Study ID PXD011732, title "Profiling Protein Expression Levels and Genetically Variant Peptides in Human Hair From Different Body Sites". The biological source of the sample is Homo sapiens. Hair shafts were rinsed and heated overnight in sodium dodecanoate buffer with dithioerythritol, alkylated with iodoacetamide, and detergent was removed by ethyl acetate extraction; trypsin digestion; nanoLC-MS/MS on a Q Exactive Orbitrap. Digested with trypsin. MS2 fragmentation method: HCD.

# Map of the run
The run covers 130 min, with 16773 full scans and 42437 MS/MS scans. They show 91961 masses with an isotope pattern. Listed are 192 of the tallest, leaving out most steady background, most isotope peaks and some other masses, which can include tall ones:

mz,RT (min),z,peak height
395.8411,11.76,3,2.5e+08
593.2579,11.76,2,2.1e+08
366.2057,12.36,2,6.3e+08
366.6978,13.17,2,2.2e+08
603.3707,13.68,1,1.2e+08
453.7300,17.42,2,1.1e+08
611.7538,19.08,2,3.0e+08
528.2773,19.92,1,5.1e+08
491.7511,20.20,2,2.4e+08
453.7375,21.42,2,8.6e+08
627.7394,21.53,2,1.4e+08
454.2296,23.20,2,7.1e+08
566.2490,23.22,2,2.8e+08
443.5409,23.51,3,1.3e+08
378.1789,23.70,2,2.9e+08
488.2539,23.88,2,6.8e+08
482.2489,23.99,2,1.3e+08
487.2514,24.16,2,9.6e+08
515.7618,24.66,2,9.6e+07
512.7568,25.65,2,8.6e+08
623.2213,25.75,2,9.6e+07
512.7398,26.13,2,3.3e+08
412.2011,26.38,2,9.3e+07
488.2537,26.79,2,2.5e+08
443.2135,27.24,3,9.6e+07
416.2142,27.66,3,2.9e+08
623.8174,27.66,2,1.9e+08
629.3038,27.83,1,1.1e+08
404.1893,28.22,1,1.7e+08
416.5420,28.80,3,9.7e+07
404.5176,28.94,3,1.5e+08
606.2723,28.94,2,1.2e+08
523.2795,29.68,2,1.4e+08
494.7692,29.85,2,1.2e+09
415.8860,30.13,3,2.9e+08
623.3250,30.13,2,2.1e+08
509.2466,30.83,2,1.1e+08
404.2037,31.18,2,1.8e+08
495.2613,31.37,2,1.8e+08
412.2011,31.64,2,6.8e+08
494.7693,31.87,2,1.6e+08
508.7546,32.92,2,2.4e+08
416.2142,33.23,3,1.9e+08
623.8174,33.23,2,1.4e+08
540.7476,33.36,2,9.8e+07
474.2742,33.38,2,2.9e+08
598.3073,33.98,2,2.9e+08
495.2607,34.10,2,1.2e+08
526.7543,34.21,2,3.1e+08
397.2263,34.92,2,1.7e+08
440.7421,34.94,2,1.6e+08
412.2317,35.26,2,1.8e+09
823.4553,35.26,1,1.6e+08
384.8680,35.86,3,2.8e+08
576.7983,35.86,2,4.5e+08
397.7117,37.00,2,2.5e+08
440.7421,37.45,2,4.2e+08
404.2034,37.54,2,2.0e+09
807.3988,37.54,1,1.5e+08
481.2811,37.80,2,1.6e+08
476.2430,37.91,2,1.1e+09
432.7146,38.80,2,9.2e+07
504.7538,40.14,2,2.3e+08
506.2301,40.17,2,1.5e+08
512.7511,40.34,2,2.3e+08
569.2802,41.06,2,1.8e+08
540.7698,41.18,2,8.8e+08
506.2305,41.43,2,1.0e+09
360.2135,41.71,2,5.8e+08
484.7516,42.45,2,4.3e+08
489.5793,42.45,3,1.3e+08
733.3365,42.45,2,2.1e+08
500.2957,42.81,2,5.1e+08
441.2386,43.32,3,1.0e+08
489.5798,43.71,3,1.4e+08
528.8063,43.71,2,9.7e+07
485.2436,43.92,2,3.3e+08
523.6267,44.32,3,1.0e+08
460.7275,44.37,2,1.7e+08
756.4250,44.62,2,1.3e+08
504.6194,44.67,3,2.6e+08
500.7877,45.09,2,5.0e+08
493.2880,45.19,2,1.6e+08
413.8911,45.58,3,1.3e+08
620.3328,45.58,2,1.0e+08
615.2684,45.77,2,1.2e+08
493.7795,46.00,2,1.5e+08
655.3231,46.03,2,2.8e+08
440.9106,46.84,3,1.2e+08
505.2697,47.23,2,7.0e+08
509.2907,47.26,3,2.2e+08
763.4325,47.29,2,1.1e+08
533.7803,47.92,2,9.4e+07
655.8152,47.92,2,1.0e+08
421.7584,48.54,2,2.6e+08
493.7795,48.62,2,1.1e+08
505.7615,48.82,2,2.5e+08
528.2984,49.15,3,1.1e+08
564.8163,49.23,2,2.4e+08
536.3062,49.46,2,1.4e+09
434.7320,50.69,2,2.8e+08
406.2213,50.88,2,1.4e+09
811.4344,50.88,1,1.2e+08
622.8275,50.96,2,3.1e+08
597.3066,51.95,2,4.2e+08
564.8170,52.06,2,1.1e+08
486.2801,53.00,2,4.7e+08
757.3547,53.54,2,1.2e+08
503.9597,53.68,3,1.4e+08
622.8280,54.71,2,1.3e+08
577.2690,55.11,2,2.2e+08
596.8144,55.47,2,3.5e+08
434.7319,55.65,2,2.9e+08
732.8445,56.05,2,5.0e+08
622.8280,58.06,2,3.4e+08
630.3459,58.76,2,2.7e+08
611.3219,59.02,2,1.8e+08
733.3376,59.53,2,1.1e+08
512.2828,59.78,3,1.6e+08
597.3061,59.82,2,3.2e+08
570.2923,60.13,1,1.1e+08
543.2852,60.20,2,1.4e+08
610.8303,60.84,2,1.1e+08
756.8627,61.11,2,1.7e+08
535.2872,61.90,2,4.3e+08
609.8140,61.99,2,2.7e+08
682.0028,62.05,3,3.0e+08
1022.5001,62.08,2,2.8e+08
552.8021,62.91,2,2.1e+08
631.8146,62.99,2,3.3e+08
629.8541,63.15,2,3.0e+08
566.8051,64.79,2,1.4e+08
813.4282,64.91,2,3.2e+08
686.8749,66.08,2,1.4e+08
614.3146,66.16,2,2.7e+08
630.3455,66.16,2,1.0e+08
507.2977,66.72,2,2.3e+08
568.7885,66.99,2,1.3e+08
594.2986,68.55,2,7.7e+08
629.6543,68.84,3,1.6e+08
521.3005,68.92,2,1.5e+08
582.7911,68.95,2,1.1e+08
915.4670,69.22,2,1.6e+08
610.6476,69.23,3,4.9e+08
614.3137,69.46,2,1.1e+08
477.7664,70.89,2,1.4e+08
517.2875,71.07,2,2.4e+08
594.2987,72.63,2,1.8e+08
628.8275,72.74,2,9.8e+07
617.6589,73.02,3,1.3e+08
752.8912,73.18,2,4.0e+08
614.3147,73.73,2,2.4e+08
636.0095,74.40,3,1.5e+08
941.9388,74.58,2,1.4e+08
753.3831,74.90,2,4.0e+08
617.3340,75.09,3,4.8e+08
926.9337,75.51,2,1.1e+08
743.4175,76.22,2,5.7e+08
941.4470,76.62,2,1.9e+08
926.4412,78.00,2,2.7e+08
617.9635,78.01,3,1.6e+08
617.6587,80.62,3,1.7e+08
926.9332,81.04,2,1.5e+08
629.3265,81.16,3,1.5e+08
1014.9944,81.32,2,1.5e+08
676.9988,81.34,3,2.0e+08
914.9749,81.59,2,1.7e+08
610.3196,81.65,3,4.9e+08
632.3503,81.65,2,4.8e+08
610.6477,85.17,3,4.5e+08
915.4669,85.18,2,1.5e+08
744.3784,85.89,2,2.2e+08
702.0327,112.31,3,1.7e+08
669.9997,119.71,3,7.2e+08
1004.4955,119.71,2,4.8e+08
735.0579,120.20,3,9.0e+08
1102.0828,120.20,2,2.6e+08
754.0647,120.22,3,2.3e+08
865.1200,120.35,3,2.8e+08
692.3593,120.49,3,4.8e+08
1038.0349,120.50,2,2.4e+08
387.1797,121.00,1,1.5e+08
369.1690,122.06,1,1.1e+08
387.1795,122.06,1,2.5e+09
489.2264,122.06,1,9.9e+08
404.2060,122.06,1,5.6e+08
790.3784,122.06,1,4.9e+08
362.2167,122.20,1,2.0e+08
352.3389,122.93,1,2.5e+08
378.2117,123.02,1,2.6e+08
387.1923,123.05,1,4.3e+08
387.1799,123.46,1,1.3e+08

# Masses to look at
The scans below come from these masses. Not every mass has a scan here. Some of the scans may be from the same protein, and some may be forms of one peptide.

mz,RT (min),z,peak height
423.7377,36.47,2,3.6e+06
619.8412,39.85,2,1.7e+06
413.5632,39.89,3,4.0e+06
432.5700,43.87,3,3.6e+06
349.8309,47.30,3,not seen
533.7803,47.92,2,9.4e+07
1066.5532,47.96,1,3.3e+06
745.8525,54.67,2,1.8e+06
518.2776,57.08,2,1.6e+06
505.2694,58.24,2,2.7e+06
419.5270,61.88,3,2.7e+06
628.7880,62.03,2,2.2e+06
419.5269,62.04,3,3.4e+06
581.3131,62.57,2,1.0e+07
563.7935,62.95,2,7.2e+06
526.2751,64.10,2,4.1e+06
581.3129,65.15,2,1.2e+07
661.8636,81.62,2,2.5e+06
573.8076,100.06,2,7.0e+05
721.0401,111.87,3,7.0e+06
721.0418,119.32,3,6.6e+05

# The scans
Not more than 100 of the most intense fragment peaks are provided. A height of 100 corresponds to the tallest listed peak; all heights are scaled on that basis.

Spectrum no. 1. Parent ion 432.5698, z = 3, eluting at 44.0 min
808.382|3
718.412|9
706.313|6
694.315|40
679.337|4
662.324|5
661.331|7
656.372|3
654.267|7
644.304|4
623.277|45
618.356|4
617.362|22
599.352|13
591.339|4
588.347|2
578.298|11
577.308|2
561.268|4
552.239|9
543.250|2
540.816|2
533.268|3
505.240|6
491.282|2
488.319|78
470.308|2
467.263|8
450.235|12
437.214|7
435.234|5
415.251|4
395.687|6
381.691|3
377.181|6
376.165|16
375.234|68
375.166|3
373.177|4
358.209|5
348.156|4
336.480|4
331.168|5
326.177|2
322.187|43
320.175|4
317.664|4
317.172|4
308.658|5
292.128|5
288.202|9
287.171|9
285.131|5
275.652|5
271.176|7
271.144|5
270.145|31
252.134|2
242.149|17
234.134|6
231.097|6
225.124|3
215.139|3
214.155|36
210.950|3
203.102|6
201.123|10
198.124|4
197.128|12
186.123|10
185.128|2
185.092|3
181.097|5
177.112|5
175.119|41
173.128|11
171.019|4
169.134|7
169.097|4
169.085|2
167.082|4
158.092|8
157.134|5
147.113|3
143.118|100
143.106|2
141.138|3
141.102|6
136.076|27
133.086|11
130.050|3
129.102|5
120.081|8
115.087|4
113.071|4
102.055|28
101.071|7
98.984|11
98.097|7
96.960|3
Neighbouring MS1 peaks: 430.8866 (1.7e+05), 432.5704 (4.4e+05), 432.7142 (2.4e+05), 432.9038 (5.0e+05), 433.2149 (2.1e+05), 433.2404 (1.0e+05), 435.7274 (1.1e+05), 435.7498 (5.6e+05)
Fragment ions: {"imm(Q)": 101.071, "imm(E)": 102.055, "imm(Y)": 136.076, "y1-NH3+": 158.092, "y1+": 175.119, "b2-NH3+": 270.145, "y2-NH3+": 271.176, "b2+": 287.171, "y2+": 288.202, "b5-H2O++": 331.168, "y3-NH3+": 358.209, "y3+": 375.234, "b6-H2O++": 395.687, "b3+": 450.235, "y4-H2O+": 470.308, "y4+": 488.319, "b4-NH3+": 561.268, "b4+": 578.298, "y5-H2O+": 599.352, "y5+": 617.362, "b5-H2O+": 661.331, "b5+": 679.337, "y6+": 718.412, "b6+": 808.382}
Candidate: TK(cam)YQTELSLR [possible, 55%] or (cam)-TKYQTELSLR [unlikely, 20%]
Too few site-determining ions to place the modification firmly.

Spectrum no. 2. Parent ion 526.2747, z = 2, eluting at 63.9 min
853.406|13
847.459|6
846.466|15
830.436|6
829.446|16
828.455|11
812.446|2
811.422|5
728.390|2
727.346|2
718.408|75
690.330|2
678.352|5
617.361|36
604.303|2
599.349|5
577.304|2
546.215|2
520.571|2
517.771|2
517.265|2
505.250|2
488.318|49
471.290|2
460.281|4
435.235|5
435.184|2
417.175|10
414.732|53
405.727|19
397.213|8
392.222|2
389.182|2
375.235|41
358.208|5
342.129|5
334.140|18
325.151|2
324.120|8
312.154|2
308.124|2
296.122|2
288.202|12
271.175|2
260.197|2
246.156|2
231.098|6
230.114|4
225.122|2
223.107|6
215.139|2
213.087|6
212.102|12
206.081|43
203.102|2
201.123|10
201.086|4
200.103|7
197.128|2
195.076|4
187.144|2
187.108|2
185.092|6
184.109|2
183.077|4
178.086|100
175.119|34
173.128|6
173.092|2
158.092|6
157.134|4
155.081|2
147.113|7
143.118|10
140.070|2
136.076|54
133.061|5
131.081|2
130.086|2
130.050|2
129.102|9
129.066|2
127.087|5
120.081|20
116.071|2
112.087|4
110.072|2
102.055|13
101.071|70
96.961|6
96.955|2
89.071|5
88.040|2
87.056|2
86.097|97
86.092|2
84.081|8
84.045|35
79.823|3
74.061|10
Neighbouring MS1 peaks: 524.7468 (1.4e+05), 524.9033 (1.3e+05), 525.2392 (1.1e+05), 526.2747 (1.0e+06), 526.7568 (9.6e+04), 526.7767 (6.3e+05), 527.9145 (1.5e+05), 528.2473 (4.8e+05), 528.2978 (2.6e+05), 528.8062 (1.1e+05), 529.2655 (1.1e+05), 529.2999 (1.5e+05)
Fragment ions: {"imm(T)": 74.061, "imm(E-H2O)": 84.045, "imm(L/I)": 86.097, "imm(Q)": 101.071, "imm(E)": 102.055, "imm(R-NH3)": 112.087, "imm(Y)": 136.076, "y1-NH3+": 158.092, "internal LS-CO": 173.128, "y1+": 175.119, "a1+": 178.086, "internal LS": 201.123, "internal TE-CO": 203.102, "b1+": 206.081, "internal QT-H2O": 212.102, "internal TE-H2O": 213.087, "internal QT": 230.114, "internal TE": 231.098, "y2-NH3+": 271.175, "y2+": 288.202, "b2+": 334.140, "y3-NH3+": 358.208, "y3+": 375.235, "y7-H2O++": 414.732, "b3-H2O+": 417.175, "b3+": 435.184, "y4-NH3+": 471.290, "y4+": 488.318, "parent-H2O++": 517.265, "parent-H2O++ isotope": 517.771, "b4-H2O+": 546.215, "y5-H2O+": 599.349, "y5+": 617.361, "y6+": 718.408, "y7-H2O+": 828.455, "y7-NH3+": 829.446, "y7+": 846.466}
Candidate: (ac)-YQTELSLR [probable, 90%]

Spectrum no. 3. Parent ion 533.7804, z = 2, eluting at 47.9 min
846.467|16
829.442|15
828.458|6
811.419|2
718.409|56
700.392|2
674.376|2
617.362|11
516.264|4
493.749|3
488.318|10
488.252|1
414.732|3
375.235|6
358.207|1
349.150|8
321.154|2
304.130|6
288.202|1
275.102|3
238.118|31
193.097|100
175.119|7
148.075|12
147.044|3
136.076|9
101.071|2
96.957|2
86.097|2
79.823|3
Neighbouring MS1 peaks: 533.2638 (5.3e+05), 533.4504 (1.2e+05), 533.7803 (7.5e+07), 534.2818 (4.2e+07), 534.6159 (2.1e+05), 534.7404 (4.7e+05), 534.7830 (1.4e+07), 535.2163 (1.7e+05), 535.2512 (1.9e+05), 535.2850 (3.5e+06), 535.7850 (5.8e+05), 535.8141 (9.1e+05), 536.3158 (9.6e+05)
Against scan 2, this peptide measures about 15.01 Da heavier. Recurring here: scan 2's y1+, y2+, y3+, y4+, y5+, y6+ and y7+. Moved by the same mass: that scan's b2+ to 349.150.
Fragment ions: {"imm(L/I)": 86.097, "imm(Q)": 101.071, "imm(Y)": 136.076, "y1+": 175.119, "a1+": 193.097, "y2+": 288.202, "a2+": 321.154, "b2+": 349.150, "y3-NH3+": 358.207, "y3+": 375.235, "y7-H2O++": 414.732, "y4+": 488.318, "y5+": 617.362, "y6-H2O+": 700.392, "y6+": 718.409, "y7-H2O+": 828.458, "y7-NH3+": 829.442, "y7+": 846.467}
Candidate: (cam)-YQTELSLR [probable, 85%]

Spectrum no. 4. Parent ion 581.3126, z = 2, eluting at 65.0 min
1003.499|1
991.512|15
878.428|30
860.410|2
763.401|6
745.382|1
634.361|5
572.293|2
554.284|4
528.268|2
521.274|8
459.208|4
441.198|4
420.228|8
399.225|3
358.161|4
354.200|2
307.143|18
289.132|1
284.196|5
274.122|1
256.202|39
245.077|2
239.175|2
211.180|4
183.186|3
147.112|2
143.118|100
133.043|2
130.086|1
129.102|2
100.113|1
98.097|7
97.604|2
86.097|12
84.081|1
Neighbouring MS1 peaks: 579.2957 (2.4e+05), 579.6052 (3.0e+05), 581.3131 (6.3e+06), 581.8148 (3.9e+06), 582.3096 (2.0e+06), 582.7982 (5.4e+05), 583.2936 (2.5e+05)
Fragment ions: {"imm(K-NH3)": 84.081, "imm(L/I)": 86.097, "y1-H2O+": 129.102, "y1-NH3+": 130.086, "imm(C(cam))": 133.043, "a1+": 143.118, "y1+": 147.112, "internal DE": 245.077, "a2+": 256.202, "internal LC(cam)": 274.122, "b2+": 284.196, "y2-H2O+": 289.132, "y2+": 307.143, "internal LDE": 358.161, "b3+": 399.225, "y3+": 420.228, "internal DELT": 459.208, "y4+": 521.274, "b4+": 528.268, "y5+": 634.361, "y6+": 763.401, "y7-H2O+": 860.410, "y7+": 878.428, "y8+": 991.512}
Candidate: (cam)-ILDELTLC(cam)K [probable, 85%]

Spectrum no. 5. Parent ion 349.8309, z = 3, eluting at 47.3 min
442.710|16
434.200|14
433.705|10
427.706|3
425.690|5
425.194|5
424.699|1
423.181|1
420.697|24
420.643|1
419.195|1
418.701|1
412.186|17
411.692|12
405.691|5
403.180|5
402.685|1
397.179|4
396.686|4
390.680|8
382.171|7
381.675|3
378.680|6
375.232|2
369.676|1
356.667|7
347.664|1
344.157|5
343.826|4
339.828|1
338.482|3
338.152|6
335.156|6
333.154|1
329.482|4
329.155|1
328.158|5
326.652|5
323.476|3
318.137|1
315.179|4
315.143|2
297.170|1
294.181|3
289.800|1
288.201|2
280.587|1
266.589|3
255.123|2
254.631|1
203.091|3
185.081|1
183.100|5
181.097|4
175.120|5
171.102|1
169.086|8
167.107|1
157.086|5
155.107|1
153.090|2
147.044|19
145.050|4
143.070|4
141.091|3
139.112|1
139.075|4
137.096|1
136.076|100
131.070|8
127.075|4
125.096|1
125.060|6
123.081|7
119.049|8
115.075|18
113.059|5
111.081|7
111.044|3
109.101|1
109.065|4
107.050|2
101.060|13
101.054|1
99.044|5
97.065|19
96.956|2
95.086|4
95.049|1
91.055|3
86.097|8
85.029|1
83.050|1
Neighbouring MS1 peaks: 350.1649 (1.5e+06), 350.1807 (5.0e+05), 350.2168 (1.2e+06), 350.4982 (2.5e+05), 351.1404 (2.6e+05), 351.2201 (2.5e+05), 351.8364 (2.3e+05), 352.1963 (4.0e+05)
Fragment ions: {"imm(L/I)": 86.097, "imm(Y)": 136.076, "y1+": 175.120, "y2+": 288.201, "y5++": 328.158, "parent-H2O+++": 343.826, "parent-NH3+++": 344.157, "y6-H2O++": 369.676, "y3+": 375.232, "y6++": 378.680, "y7-H2O++": 433.705, "y7-NH3++": 434.200, "y7++": 442.710}
Candidate: YQTELSLR with a calcium ion in place of two protons (+37.947 Da) (unlocalised) [unlikely, 35%]

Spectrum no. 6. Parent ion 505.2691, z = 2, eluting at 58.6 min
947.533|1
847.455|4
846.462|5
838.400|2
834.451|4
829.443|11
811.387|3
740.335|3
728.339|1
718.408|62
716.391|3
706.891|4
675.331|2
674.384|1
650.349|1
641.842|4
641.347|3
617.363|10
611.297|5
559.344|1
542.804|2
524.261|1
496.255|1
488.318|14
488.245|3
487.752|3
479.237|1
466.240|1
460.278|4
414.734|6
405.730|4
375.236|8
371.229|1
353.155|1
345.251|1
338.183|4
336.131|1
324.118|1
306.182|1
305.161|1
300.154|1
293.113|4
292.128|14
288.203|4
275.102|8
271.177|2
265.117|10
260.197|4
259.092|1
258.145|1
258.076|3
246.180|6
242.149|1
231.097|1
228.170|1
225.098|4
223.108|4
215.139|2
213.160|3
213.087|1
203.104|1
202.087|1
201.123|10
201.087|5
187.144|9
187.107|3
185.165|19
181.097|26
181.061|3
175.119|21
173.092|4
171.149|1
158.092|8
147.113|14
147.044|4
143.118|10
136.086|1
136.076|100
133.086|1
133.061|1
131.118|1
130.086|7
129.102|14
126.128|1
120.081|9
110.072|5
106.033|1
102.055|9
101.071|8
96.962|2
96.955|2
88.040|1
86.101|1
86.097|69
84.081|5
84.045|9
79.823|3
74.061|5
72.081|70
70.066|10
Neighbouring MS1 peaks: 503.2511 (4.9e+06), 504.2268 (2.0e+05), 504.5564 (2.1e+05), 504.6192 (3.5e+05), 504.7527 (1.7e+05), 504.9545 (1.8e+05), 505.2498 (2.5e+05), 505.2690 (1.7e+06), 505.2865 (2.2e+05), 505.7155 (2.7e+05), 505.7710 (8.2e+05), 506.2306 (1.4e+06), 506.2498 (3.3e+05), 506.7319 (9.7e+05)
Compared with scan 3, this peptide measures about 57.02 Da lighter. The peaks in common include that scan's y1+, y2+, y3+, y4+, y5+, y6+ and y7+. Shifted by that mass: that scan's b2+ to 292.128.
Fragment ions: {"imm(T)": 74.061, "imm(E-H2O)": 84.045, "imm(L/I)": 86.097, "imm(Q)": 101.071, "imm(E)": 102.055, "imm(Y)": 136.076, "y1-NH3+": 158.092, "y1+": 175.119, "internal LS": 201.123, "internal TE-CO": 203.104, "internal TE-H2O": 213.087, "internal TE": 231.097, "y2-NH3+": 271.177, "b2-NH3+": 275.102, "y2+": 288.203, "b2+": 292.128, "y3+": 375.236, "y7-H2O++": 414.734, "y4+": 488.318, "y5+": 617.363, "y6+": 718.408, "y7-NH3+": 829.443, "y7+": 846.462}
Candidate: YQTELSLR [confident, 99%]

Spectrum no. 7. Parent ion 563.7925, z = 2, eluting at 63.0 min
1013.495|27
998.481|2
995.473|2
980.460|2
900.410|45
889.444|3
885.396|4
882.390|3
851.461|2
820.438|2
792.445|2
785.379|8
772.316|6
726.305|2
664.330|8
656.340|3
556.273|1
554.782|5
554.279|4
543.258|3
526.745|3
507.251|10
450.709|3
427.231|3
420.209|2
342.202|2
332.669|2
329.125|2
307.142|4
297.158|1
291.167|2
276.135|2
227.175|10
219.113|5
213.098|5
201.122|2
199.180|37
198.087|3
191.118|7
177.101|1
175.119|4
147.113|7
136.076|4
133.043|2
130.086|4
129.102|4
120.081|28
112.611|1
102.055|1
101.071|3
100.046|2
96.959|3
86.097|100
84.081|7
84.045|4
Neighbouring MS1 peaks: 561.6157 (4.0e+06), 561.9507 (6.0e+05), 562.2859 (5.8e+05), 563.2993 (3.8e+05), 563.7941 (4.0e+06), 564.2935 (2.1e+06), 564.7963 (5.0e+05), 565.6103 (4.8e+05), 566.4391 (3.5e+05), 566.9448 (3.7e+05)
Fragment ions: no ion series assigned
Candidate: unidentified

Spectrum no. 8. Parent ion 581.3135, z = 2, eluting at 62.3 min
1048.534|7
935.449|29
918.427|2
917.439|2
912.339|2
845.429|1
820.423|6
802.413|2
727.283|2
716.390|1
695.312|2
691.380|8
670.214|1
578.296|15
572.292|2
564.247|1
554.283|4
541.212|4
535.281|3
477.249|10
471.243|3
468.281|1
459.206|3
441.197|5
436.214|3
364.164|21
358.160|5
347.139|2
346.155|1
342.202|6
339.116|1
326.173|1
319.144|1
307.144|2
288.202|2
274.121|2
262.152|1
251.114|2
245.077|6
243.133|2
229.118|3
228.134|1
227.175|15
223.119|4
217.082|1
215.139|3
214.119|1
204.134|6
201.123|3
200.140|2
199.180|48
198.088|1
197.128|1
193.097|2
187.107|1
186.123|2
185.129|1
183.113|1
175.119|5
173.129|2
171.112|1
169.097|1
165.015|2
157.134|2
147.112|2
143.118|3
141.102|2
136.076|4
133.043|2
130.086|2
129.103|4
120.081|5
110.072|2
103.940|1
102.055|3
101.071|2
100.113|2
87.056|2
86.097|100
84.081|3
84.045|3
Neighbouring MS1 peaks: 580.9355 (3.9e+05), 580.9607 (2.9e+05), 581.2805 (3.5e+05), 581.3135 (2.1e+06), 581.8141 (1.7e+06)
Fragment ions: no ion series assigned
Candidate: unassigned

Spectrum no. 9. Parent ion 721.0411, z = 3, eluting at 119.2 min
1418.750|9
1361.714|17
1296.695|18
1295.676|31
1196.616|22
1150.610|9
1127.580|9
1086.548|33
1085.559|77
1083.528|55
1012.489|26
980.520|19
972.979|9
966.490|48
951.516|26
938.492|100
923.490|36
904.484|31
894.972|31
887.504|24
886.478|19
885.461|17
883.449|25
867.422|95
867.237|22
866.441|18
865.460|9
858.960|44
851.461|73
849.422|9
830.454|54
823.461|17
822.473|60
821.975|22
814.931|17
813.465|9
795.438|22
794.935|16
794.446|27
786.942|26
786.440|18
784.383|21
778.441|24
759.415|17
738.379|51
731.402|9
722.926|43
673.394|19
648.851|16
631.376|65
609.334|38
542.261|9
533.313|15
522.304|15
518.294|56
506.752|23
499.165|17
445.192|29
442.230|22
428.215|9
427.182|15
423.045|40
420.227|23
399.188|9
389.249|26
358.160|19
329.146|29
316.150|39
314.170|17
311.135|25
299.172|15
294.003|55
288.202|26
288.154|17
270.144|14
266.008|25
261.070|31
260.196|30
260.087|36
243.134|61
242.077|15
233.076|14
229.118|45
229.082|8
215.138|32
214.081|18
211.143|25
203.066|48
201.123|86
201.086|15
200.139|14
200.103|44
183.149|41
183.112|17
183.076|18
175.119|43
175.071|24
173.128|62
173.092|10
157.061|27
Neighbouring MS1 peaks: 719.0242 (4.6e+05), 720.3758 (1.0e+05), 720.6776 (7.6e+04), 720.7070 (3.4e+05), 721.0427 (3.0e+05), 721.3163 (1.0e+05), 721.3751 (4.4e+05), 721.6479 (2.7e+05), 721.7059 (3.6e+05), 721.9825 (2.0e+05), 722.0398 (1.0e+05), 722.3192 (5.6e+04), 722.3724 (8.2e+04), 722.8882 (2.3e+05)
Fragment ions: {"a2+": 175.071, "b2+": 203.066, "y2+": 260.196, "a3+": 288.154, "b3+": 316.150, "y3+": 420.227, "b4-H2O+": 427.182, "b4+": 445.192, "y4+": 533.313, "y12++": 759.415, "y13-NH3++": 814.931, "y14++": 858.960, "y7-H2O+": 886.478, "y7+": 904.484, "y15++": 923.490, "y11+": 1418.750}
Candidate: SDLEAQVESLK(cam)EELLC(cam)LK [unlikely, 15%] or SDLEAQVE(cam)SLKEELLC(cam)LK [unlikely, 10%] or SDLEAQVE(cam)SLKEELIC(cam)LK [unlikely, 10%]

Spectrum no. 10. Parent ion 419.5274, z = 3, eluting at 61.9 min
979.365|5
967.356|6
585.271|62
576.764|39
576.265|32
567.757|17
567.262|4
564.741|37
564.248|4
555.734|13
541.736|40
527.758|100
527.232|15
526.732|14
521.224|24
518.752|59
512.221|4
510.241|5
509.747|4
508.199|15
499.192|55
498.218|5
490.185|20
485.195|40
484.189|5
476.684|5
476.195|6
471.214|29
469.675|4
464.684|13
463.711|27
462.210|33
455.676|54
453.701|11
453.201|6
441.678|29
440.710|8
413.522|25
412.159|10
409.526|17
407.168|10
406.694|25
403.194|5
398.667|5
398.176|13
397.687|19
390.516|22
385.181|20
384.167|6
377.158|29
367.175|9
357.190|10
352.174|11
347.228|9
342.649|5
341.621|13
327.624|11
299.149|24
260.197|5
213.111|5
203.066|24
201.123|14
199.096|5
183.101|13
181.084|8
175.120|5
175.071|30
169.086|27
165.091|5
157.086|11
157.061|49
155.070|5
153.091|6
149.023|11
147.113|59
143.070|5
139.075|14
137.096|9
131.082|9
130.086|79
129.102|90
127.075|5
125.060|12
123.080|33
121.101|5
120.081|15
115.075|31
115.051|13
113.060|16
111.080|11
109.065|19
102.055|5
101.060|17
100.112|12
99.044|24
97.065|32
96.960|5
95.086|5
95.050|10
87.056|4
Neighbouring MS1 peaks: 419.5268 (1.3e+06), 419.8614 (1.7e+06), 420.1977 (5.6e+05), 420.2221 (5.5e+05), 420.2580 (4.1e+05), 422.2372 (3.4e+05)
Fragment ions: {"imm(E)": 102.055, "y1-H2O+": 129.102, "y1-NH3+": 130.086, "y1+": 147.113, "a2+": 175.071, "b2+": 203.066, "y2+": 260.197, "y3+": 347.228, "y9+++": 352.174, "y10+++": 390.516, "parent-H2O+++": 413.522, "y8-H2O++": 462.210, "y8++": 471.214, "y9-H2O++": 518.752, "y9++": 527.758, "y10-H2O++": 576.265, "y10-NH3++": 576.764, "y10++": 585.271, "b9-H2O+": 979.365}
Candidate: SDLEAQVESLK, carrying a calcium ion in place of two protons (+37.947 Da) at an undetermined site [probable, 90%]

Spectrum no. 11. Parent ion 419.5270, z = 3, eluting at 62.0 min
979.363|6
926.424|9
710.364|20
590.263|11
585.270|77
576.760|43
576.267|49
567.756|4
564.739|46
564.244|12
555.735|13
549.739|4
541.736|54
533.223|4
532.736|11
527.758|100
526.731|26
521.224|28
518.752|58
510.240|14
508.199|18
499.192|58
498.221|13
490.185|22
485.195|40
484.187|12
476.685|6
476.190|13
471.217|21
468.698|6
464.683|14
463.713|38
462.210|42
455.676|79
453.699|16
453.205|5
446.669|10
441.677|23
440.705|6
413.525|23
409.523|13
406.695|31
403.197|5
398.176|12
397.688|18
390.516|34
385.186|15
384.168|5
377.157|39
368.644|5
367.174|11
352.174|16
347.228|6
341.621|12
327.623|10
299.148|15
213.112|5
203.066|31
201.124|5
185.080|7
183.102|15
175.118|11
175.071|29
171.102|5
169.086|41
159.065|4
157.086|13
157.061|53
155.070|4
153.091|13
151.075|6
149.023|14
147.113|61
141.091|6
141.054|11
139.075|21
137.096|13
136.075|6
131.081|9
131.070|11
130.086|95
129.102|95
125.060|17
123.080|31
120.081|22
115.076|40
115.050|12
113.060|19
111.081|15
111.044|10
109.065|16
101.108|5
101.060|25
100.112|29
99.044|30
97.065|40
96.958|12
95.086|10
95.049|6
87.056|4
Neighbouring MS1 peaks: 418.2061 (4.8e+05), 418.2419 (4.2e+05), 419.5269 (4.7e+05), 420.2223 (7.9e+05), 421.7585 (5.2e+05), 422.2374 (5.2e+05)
Same precursor as scan 10 and at about the same time. A modification may sit on another residue here, which would move the fragments between the two sites. Recurring here: scan 10's b2+, y1+, y3+, y8++, y9++, y9+++, y10++ and y10+++.
Fragment ions: {"imm(K)": 101.108, "y1-H2O+": 129.102, "y1-NH3+": 130.086, "y1+": 147.113, "a2+": 175.071, "b2+": 203.066, "y3+": 347.228, "y9+++": 352.174, "y10+++": 390.516, "y7-H2O++": 397.688, "y7++": 406.695, "parent-H2O+++": 413.525, "y8-H2O++": 462.210, "y8++": 471.217, "b5-H2O+": 498.221, "y9-H2O++": 518.752, "y9++": 527.758, "y10-H2O++": 576.267, "y10-NH3++": 576.760, "y10++": 585.270, "b9-H2O+": 979.363}
Candidate: SDLEAQVESLK with a calcium ion in place of two protons (+37.947 Da) (unlocalised) [probable, 90%]

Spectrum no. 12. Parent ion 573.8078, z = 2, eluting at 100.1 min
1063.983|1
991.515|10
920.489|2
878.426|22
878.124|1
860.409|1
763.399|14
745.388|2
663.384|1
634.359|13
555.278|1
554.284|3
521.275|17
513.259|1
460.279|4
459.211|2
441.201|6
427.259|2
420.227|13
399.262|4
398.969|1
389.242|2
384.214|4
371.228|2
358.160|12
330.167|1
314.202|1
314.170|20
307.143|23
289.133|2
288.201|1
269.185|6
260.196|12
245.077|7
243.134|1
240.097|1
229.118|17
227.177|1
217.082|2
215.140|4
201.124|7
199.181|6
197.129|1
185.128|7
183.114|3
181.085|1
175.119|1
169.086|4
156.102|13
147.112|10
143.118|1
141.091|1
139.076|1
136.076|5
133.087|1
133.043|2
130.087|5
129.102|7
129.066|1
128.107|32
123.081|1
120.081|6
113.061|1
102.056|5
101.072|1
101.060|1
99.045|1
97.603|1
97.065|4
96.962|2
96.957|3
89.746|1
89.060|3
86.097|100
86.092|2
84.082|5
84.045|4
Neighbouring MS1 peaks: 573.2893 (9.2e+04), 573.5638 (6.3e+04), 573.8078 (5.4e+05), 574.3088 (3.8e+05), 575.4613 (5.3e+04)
Compared with scan 4, the neutral mass is about 15.01 Da lighter. Recurring here: that scan's y1+, y2+, y3+, y4+, y5+, y6+, y7+ and y8+. Shifted by that mass: that scan's b2+ to 269.185, b3+ to 384.214, b4+ to 513.259.
Fragment ions: {"imm(E-H2O)": 84.045, "imm(K-NH3)": 84.082, "imm(L/I)": 86.097, "imm(E)": 102.056, "a1+": 128.107, "y1-H2O+": 129.102, "y1-NH3+": 130.087, "imm(C(cam))": 133.043, "y1+": 147.112, "b1+": 156.102, "internal LT-H2O": 197.129, "internal LD-CO": 201.124, "internal LT": 215.140, "internal DE-CO": 217.082, "internal LD": 229.118, "internal EL": 243.134, "internal DE": 245.077, "b2+": 269.185, "y2-H2O+": 289.133, "y2+": 307.143, "internal LDE": 358.160, "b3+": 384.214, "y3+": 420.227, "internal DELT": 459.211, "b4+": 513.259, "y4+": 521.275, "y5+": 634.359, "y6-H2O+": 745.388, "y6+": 763.399, "y7-H2O+": 860.409, "y7+": 878.426, "y8+": 991.515}
Candidate: (ac)-ILDELTLC(cam)K [probable, 85%]

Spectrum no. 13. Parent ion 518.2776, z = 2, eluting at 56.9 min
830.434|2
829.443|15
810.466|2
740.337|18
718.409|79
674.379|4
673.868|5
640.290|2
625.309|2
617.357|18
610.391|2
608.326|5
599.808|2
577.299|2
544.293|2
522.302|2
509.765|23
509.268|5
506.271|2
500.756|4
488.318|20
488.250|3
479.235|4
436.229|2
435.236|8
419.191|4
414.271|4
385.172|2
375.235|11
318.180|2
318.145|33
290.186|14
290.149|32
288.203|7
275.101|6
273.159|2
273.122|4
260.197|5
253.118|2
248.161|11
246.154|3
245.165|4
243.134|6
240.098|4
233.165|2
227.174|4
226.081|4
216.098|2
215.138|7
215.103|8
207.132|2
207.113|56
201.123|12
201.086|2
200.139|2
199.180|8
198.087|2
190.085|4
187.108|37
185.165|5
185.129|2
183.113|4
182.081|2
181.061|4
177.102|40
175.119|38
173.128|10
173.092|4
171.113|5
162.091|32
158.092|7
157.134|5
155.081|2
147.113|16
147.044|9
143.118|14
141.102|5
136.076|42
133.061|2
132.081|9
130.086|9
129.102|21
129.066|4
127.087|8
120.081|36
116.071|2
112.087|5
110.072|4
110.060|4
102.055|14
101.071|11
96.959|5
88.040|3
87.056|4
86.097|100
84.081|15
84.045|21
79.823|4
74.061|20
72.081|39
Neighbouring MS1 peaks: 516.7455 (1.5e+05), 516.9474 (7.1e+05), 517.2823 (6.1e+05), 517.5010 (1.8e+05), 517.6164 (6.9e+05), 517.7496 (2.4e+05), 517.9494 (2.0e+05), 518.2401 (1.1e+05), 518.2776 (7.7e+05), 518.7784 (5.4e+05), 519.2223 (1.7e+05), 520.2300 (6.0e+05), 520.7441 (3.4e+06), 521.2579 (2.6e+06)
Relative to scan 6, this peptide measures about 26.02 Da heavier. Shared peaks include scan 6's y1+, y2+, y3+, y4+, y5+ and y6+. Shifted by that mass: scan 6's b2+ to 318.145.
Fragment ions: {"imm(T)": 74.061, "imm(E-H2O)": 84.045, "imm(L/I)": 86.097, "imm(Q)": 101.071, "imm(E)": 102.055, "imm(R-NH3)": 112.087, "imm(Y)": 136.076, "y1-NH3+": 158.092, "a1+": 162.091, "internal LS-CO": 173.128, "y1+": 175.119, "internal LS-H2O": 183.113, "b1+": 190.085, "internal LS": 201.123, "internal EL-CO": 215.138, "internal EL": 243.134, "y2+": 288.203, "a2+": 290.149, "b2+": 318.145, "y3+": 375.235, "b3+": 419.191, "y4+": 488.318, "parent-H2O++": 509.268, "parent-NH3++": 509.765, "y5+": 617.357, "y6+": 718.409, "y7-NH3+": 829.443}
Candidate: (+26)-YQTELSLR [probable, 90%]

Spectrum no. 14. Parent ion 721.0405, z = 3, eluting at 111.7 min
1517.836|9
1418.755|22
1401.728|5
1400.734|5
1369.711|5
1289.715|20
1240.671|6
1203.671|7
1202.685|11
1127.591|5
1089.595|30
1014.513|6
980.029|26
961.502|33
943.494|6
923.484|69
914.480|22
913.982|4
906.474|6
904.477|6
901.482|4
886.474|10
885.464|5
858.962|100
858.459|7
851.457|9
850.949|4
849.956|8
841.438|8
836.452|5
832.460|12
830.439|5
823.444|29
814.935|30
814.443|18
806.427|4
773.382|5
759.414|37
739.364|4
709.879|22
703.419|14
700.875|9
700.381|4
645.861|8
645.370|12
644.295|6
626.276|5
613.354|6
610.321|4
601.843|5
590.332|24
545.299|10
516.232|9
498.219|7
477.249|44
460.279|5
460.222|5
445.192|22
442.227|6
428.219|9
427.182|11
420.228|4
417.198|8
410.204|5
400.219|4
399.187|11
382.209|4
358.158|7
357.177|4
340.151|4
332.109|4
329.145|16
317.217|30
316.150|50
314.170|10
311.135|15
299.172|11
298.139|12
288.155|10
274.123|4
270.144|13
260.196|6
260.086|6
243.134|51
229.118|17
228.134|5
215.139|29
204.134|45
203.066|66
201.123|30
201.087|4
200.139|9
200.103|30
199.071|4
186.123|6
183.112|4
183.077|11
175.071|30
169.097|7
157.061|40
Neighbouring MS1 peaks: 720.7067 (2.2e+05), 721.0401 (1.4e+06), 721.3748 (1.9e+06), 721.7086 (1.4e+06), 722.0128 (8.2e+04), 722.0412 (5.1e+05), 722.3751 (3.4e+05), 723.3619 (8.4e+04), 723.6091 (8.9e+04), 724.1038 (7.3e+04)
Fragment ions: no ion series assigned
Candidate: no reliable match

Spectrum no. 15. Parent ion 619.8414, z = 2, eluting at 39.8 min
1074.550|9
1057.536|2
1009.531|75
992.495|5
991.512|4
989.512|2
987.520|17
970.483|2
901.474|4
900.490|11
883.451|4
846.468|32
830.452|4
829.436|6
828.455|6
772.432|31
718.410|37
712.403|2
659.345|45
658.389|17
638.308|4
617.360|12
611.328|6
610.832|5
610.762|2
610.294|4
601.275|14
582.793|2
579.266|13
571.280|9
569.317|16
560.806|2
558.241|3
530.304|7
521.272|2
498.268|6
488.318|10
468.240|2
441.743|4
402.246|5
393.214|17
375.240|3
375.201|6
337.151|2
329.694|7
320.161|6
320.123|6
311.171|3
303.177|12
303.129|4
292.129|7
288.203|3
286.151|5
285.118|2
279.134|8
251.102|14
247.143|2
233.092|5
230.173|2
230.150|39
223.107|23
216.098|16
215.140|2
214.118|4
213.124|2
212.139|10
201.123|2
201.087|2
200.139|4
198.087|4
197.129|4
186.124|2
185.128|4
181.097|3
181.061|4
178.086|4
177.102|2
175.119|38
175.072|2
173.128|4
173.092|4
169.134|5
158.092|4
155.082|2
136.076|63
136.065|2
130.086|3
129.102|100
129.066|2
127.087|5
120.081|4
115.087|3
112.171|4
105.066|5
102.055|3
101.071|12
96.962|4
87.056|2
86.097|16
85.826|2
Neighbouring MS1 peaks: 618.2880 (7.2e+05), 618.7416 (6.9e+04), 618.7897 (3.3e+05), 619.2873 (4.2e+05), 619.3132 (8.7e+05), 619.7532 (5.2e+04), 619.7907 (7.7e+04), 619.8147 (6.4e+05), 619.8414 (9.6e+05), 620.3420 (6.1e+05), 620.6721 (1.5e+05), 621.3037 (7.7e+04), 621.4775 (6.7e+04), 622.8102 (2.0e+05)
Against scan 3, the neutral mass is about 172.12 Da heavier. Shared peaks include that scan's y1+, y2+, y4+, y5+, y6+ and y7+. Moved by the same mass: that scan's b2+ to 521.272 (b4+ here).
Fragment ions: {"imm(L/I)": 86.097, "imm(Q)": 101.071, "imm(E)": 102.055, "imm(Y)": 136.076, "y1-NH3+": 158.092, "internal LS-CO": 173.128, "y1+": 175.119, "internal LS": 201.123, "b2-H2O+": 212.139, "b2-NH3+": 213.124, "b2+": 230.150, "y2+": 288.203, "internal YQ": 292.129, "b3-H2O+": 375.201, "b3+": 393.214, "y4+": 488.318, "b4+": 521.272, "y9-NH3++": 560.806, "y9++": 569.317, "parent-H2O++": 610.832, "parent-NH3++": 611.328, "y5+": 617.360, "y6+": 718.410, "y7-H2O+": 828.455, "y7-NH3+": 829.436, "y7+": 846.468, "y8-H2O+": 991.512, "y8+": 1009.531}
Candidate: TKYQTELSLR [confident, 99%]

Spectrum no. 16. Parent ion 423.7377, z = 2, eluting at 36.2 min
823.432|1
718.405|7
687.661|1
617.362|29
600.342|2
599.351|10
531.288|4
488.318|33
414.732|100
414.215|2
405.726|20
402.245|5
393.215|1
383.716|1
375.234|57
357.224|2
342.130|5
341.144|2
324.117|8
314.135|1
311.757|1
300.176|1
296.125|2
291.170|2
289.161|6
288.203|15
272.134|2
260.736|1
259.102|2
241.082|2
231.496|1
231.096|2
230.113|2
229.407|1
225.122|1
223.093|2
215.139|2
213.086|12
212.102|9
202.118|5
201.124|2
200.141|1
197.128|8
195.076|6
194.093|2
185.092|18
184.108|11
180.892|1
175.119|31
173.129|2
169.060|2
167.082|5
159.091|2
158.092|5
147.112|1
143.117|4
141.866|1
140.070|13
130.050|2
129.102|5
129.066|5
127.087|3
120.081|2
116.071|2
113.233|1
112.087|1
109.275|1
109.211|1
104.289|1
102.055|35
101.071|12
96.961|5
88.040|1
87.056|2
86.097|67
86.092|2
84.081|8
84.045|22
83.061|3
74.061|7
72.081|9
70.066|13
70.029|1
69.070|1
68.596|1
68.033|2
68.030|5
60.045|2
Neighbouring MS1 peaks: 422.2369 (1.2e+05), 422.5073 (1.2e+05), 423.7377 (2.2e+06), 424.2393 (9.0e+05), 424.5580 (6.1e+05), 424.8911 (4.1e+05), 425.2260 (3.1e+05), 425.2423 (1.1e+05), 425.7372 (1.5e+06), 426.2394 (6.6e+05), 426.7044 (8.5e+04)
Against scan 6, this peptide measures about 163.06 Da lighter. Shared peaks include that scan's y1+, y2+, y3+, y4+, y5+ and y6+.
Fragment ions: {"imm(S)": 60.045, "imm(T)": 74.061, "imm(E-H2O)": 84.045, "imm(L/I)": 86.097, "a1+": 101.071, "imm(E)": 102.055, "imm(R-NH3)": 112.087, "y1-NH3+": 158.092, "internal LS-CO": 173.129, "y1+": 175.119, "internal LS": 201.124, "a2+": 202.118, "b2-H2O+": 212.102, "b2-NH3+": 213.086, "b2+": 230.113, "internal TE": 231.096, "y2+": 288.203, "y5-H2O++": 300.176, "b3-H2O+": 341.144, "b3-NH3+": 342.130, "y3-H2O+": 357.224, "y3+": 375.234, "parent-H2O++": 414.732, "y4+": 488.318, "y5-H2O+": 599.351, "y5+": 617.362, "y6+": 718.405}
Candidate: QTELSLR [confident, 99%]

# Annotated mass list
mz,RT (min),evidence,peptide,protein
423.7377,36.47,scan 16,QTELSLR,KRT31 (or a close relative)
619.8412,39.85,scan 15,TKYQTELSLR,KRT31 (or a close relative)
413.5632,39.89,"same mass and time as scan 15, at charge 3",TKYQTELSLR,KRT31 (or a close relative)
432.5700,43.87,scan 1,TK(cam)YQTELSLR (uncertain),"KRT31 (or a close relative), if the peptide is right"
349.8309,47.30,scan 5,YQTELSLR with a calcium ion in place of two protons (+37.947 Da); the site is not settled (only a guess),"KRT31 (or a close relative), if the peptide is right"
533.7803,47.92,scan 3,(cam)-YQTELSLR,KRT31 (or a close relative)
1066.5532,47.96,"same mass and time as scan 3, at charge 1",(cam)-YQTELSLR,KRT31 (or a close relative)
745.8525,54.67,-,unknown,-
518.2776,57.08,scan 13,(+26)-YQTELSLR,KRT31 (or a close relative)
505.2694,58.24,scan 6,YQTELSLR,KRT31 (or a close relative)
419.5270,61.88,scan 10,SDLEAQVESLK + a calcium ion in place of two protons (+37.947 Da) (site open),KRT31 (or a close relative)
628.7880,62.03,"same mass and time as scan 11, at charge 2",SDLEAQVESLK with a calcium ion in place of two protons (+37.947 Da); the site is not settled,KRT31 (or a close relative)
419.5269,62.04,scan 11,"SDLEAQVESLK, carrying a calcium ion in place of two protons (+37.947 Da) at an undetermined site",KRT31 (or a close relative)
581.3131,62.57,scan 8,unknown,-
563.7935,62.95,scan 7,unknown,-
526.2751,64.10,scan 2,(ac)-YQTELSLR,KRT31 (or a close relative)
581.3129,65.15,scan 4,(cam)-ILDELTLC(cam)K,KRT31 (or a close relative)
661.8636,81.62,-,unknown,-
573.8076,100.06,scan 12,(ac)-ILDELTLC(cam)K,KRT31 (or a close relative)
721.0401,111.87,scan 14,unknown,-
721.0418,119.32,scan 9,SDLEAQVESLK(cam)EELLC(cam)LK (only a guess),"KRT31 (or a close relative), if the peptide is right"

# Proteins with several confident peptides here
- Scans 2, 3, 4, 6, 10, 11, 12, 13, 15 and 16: 5 peptides of Keratin, type I cuticular Ha1 (KRT31, Q15323). These scans cover residues 143-152 and 165-184 of its 416 residues. 2 of the peptides could also come from a close relative. Scans 1, 5 and 9 may belong here too.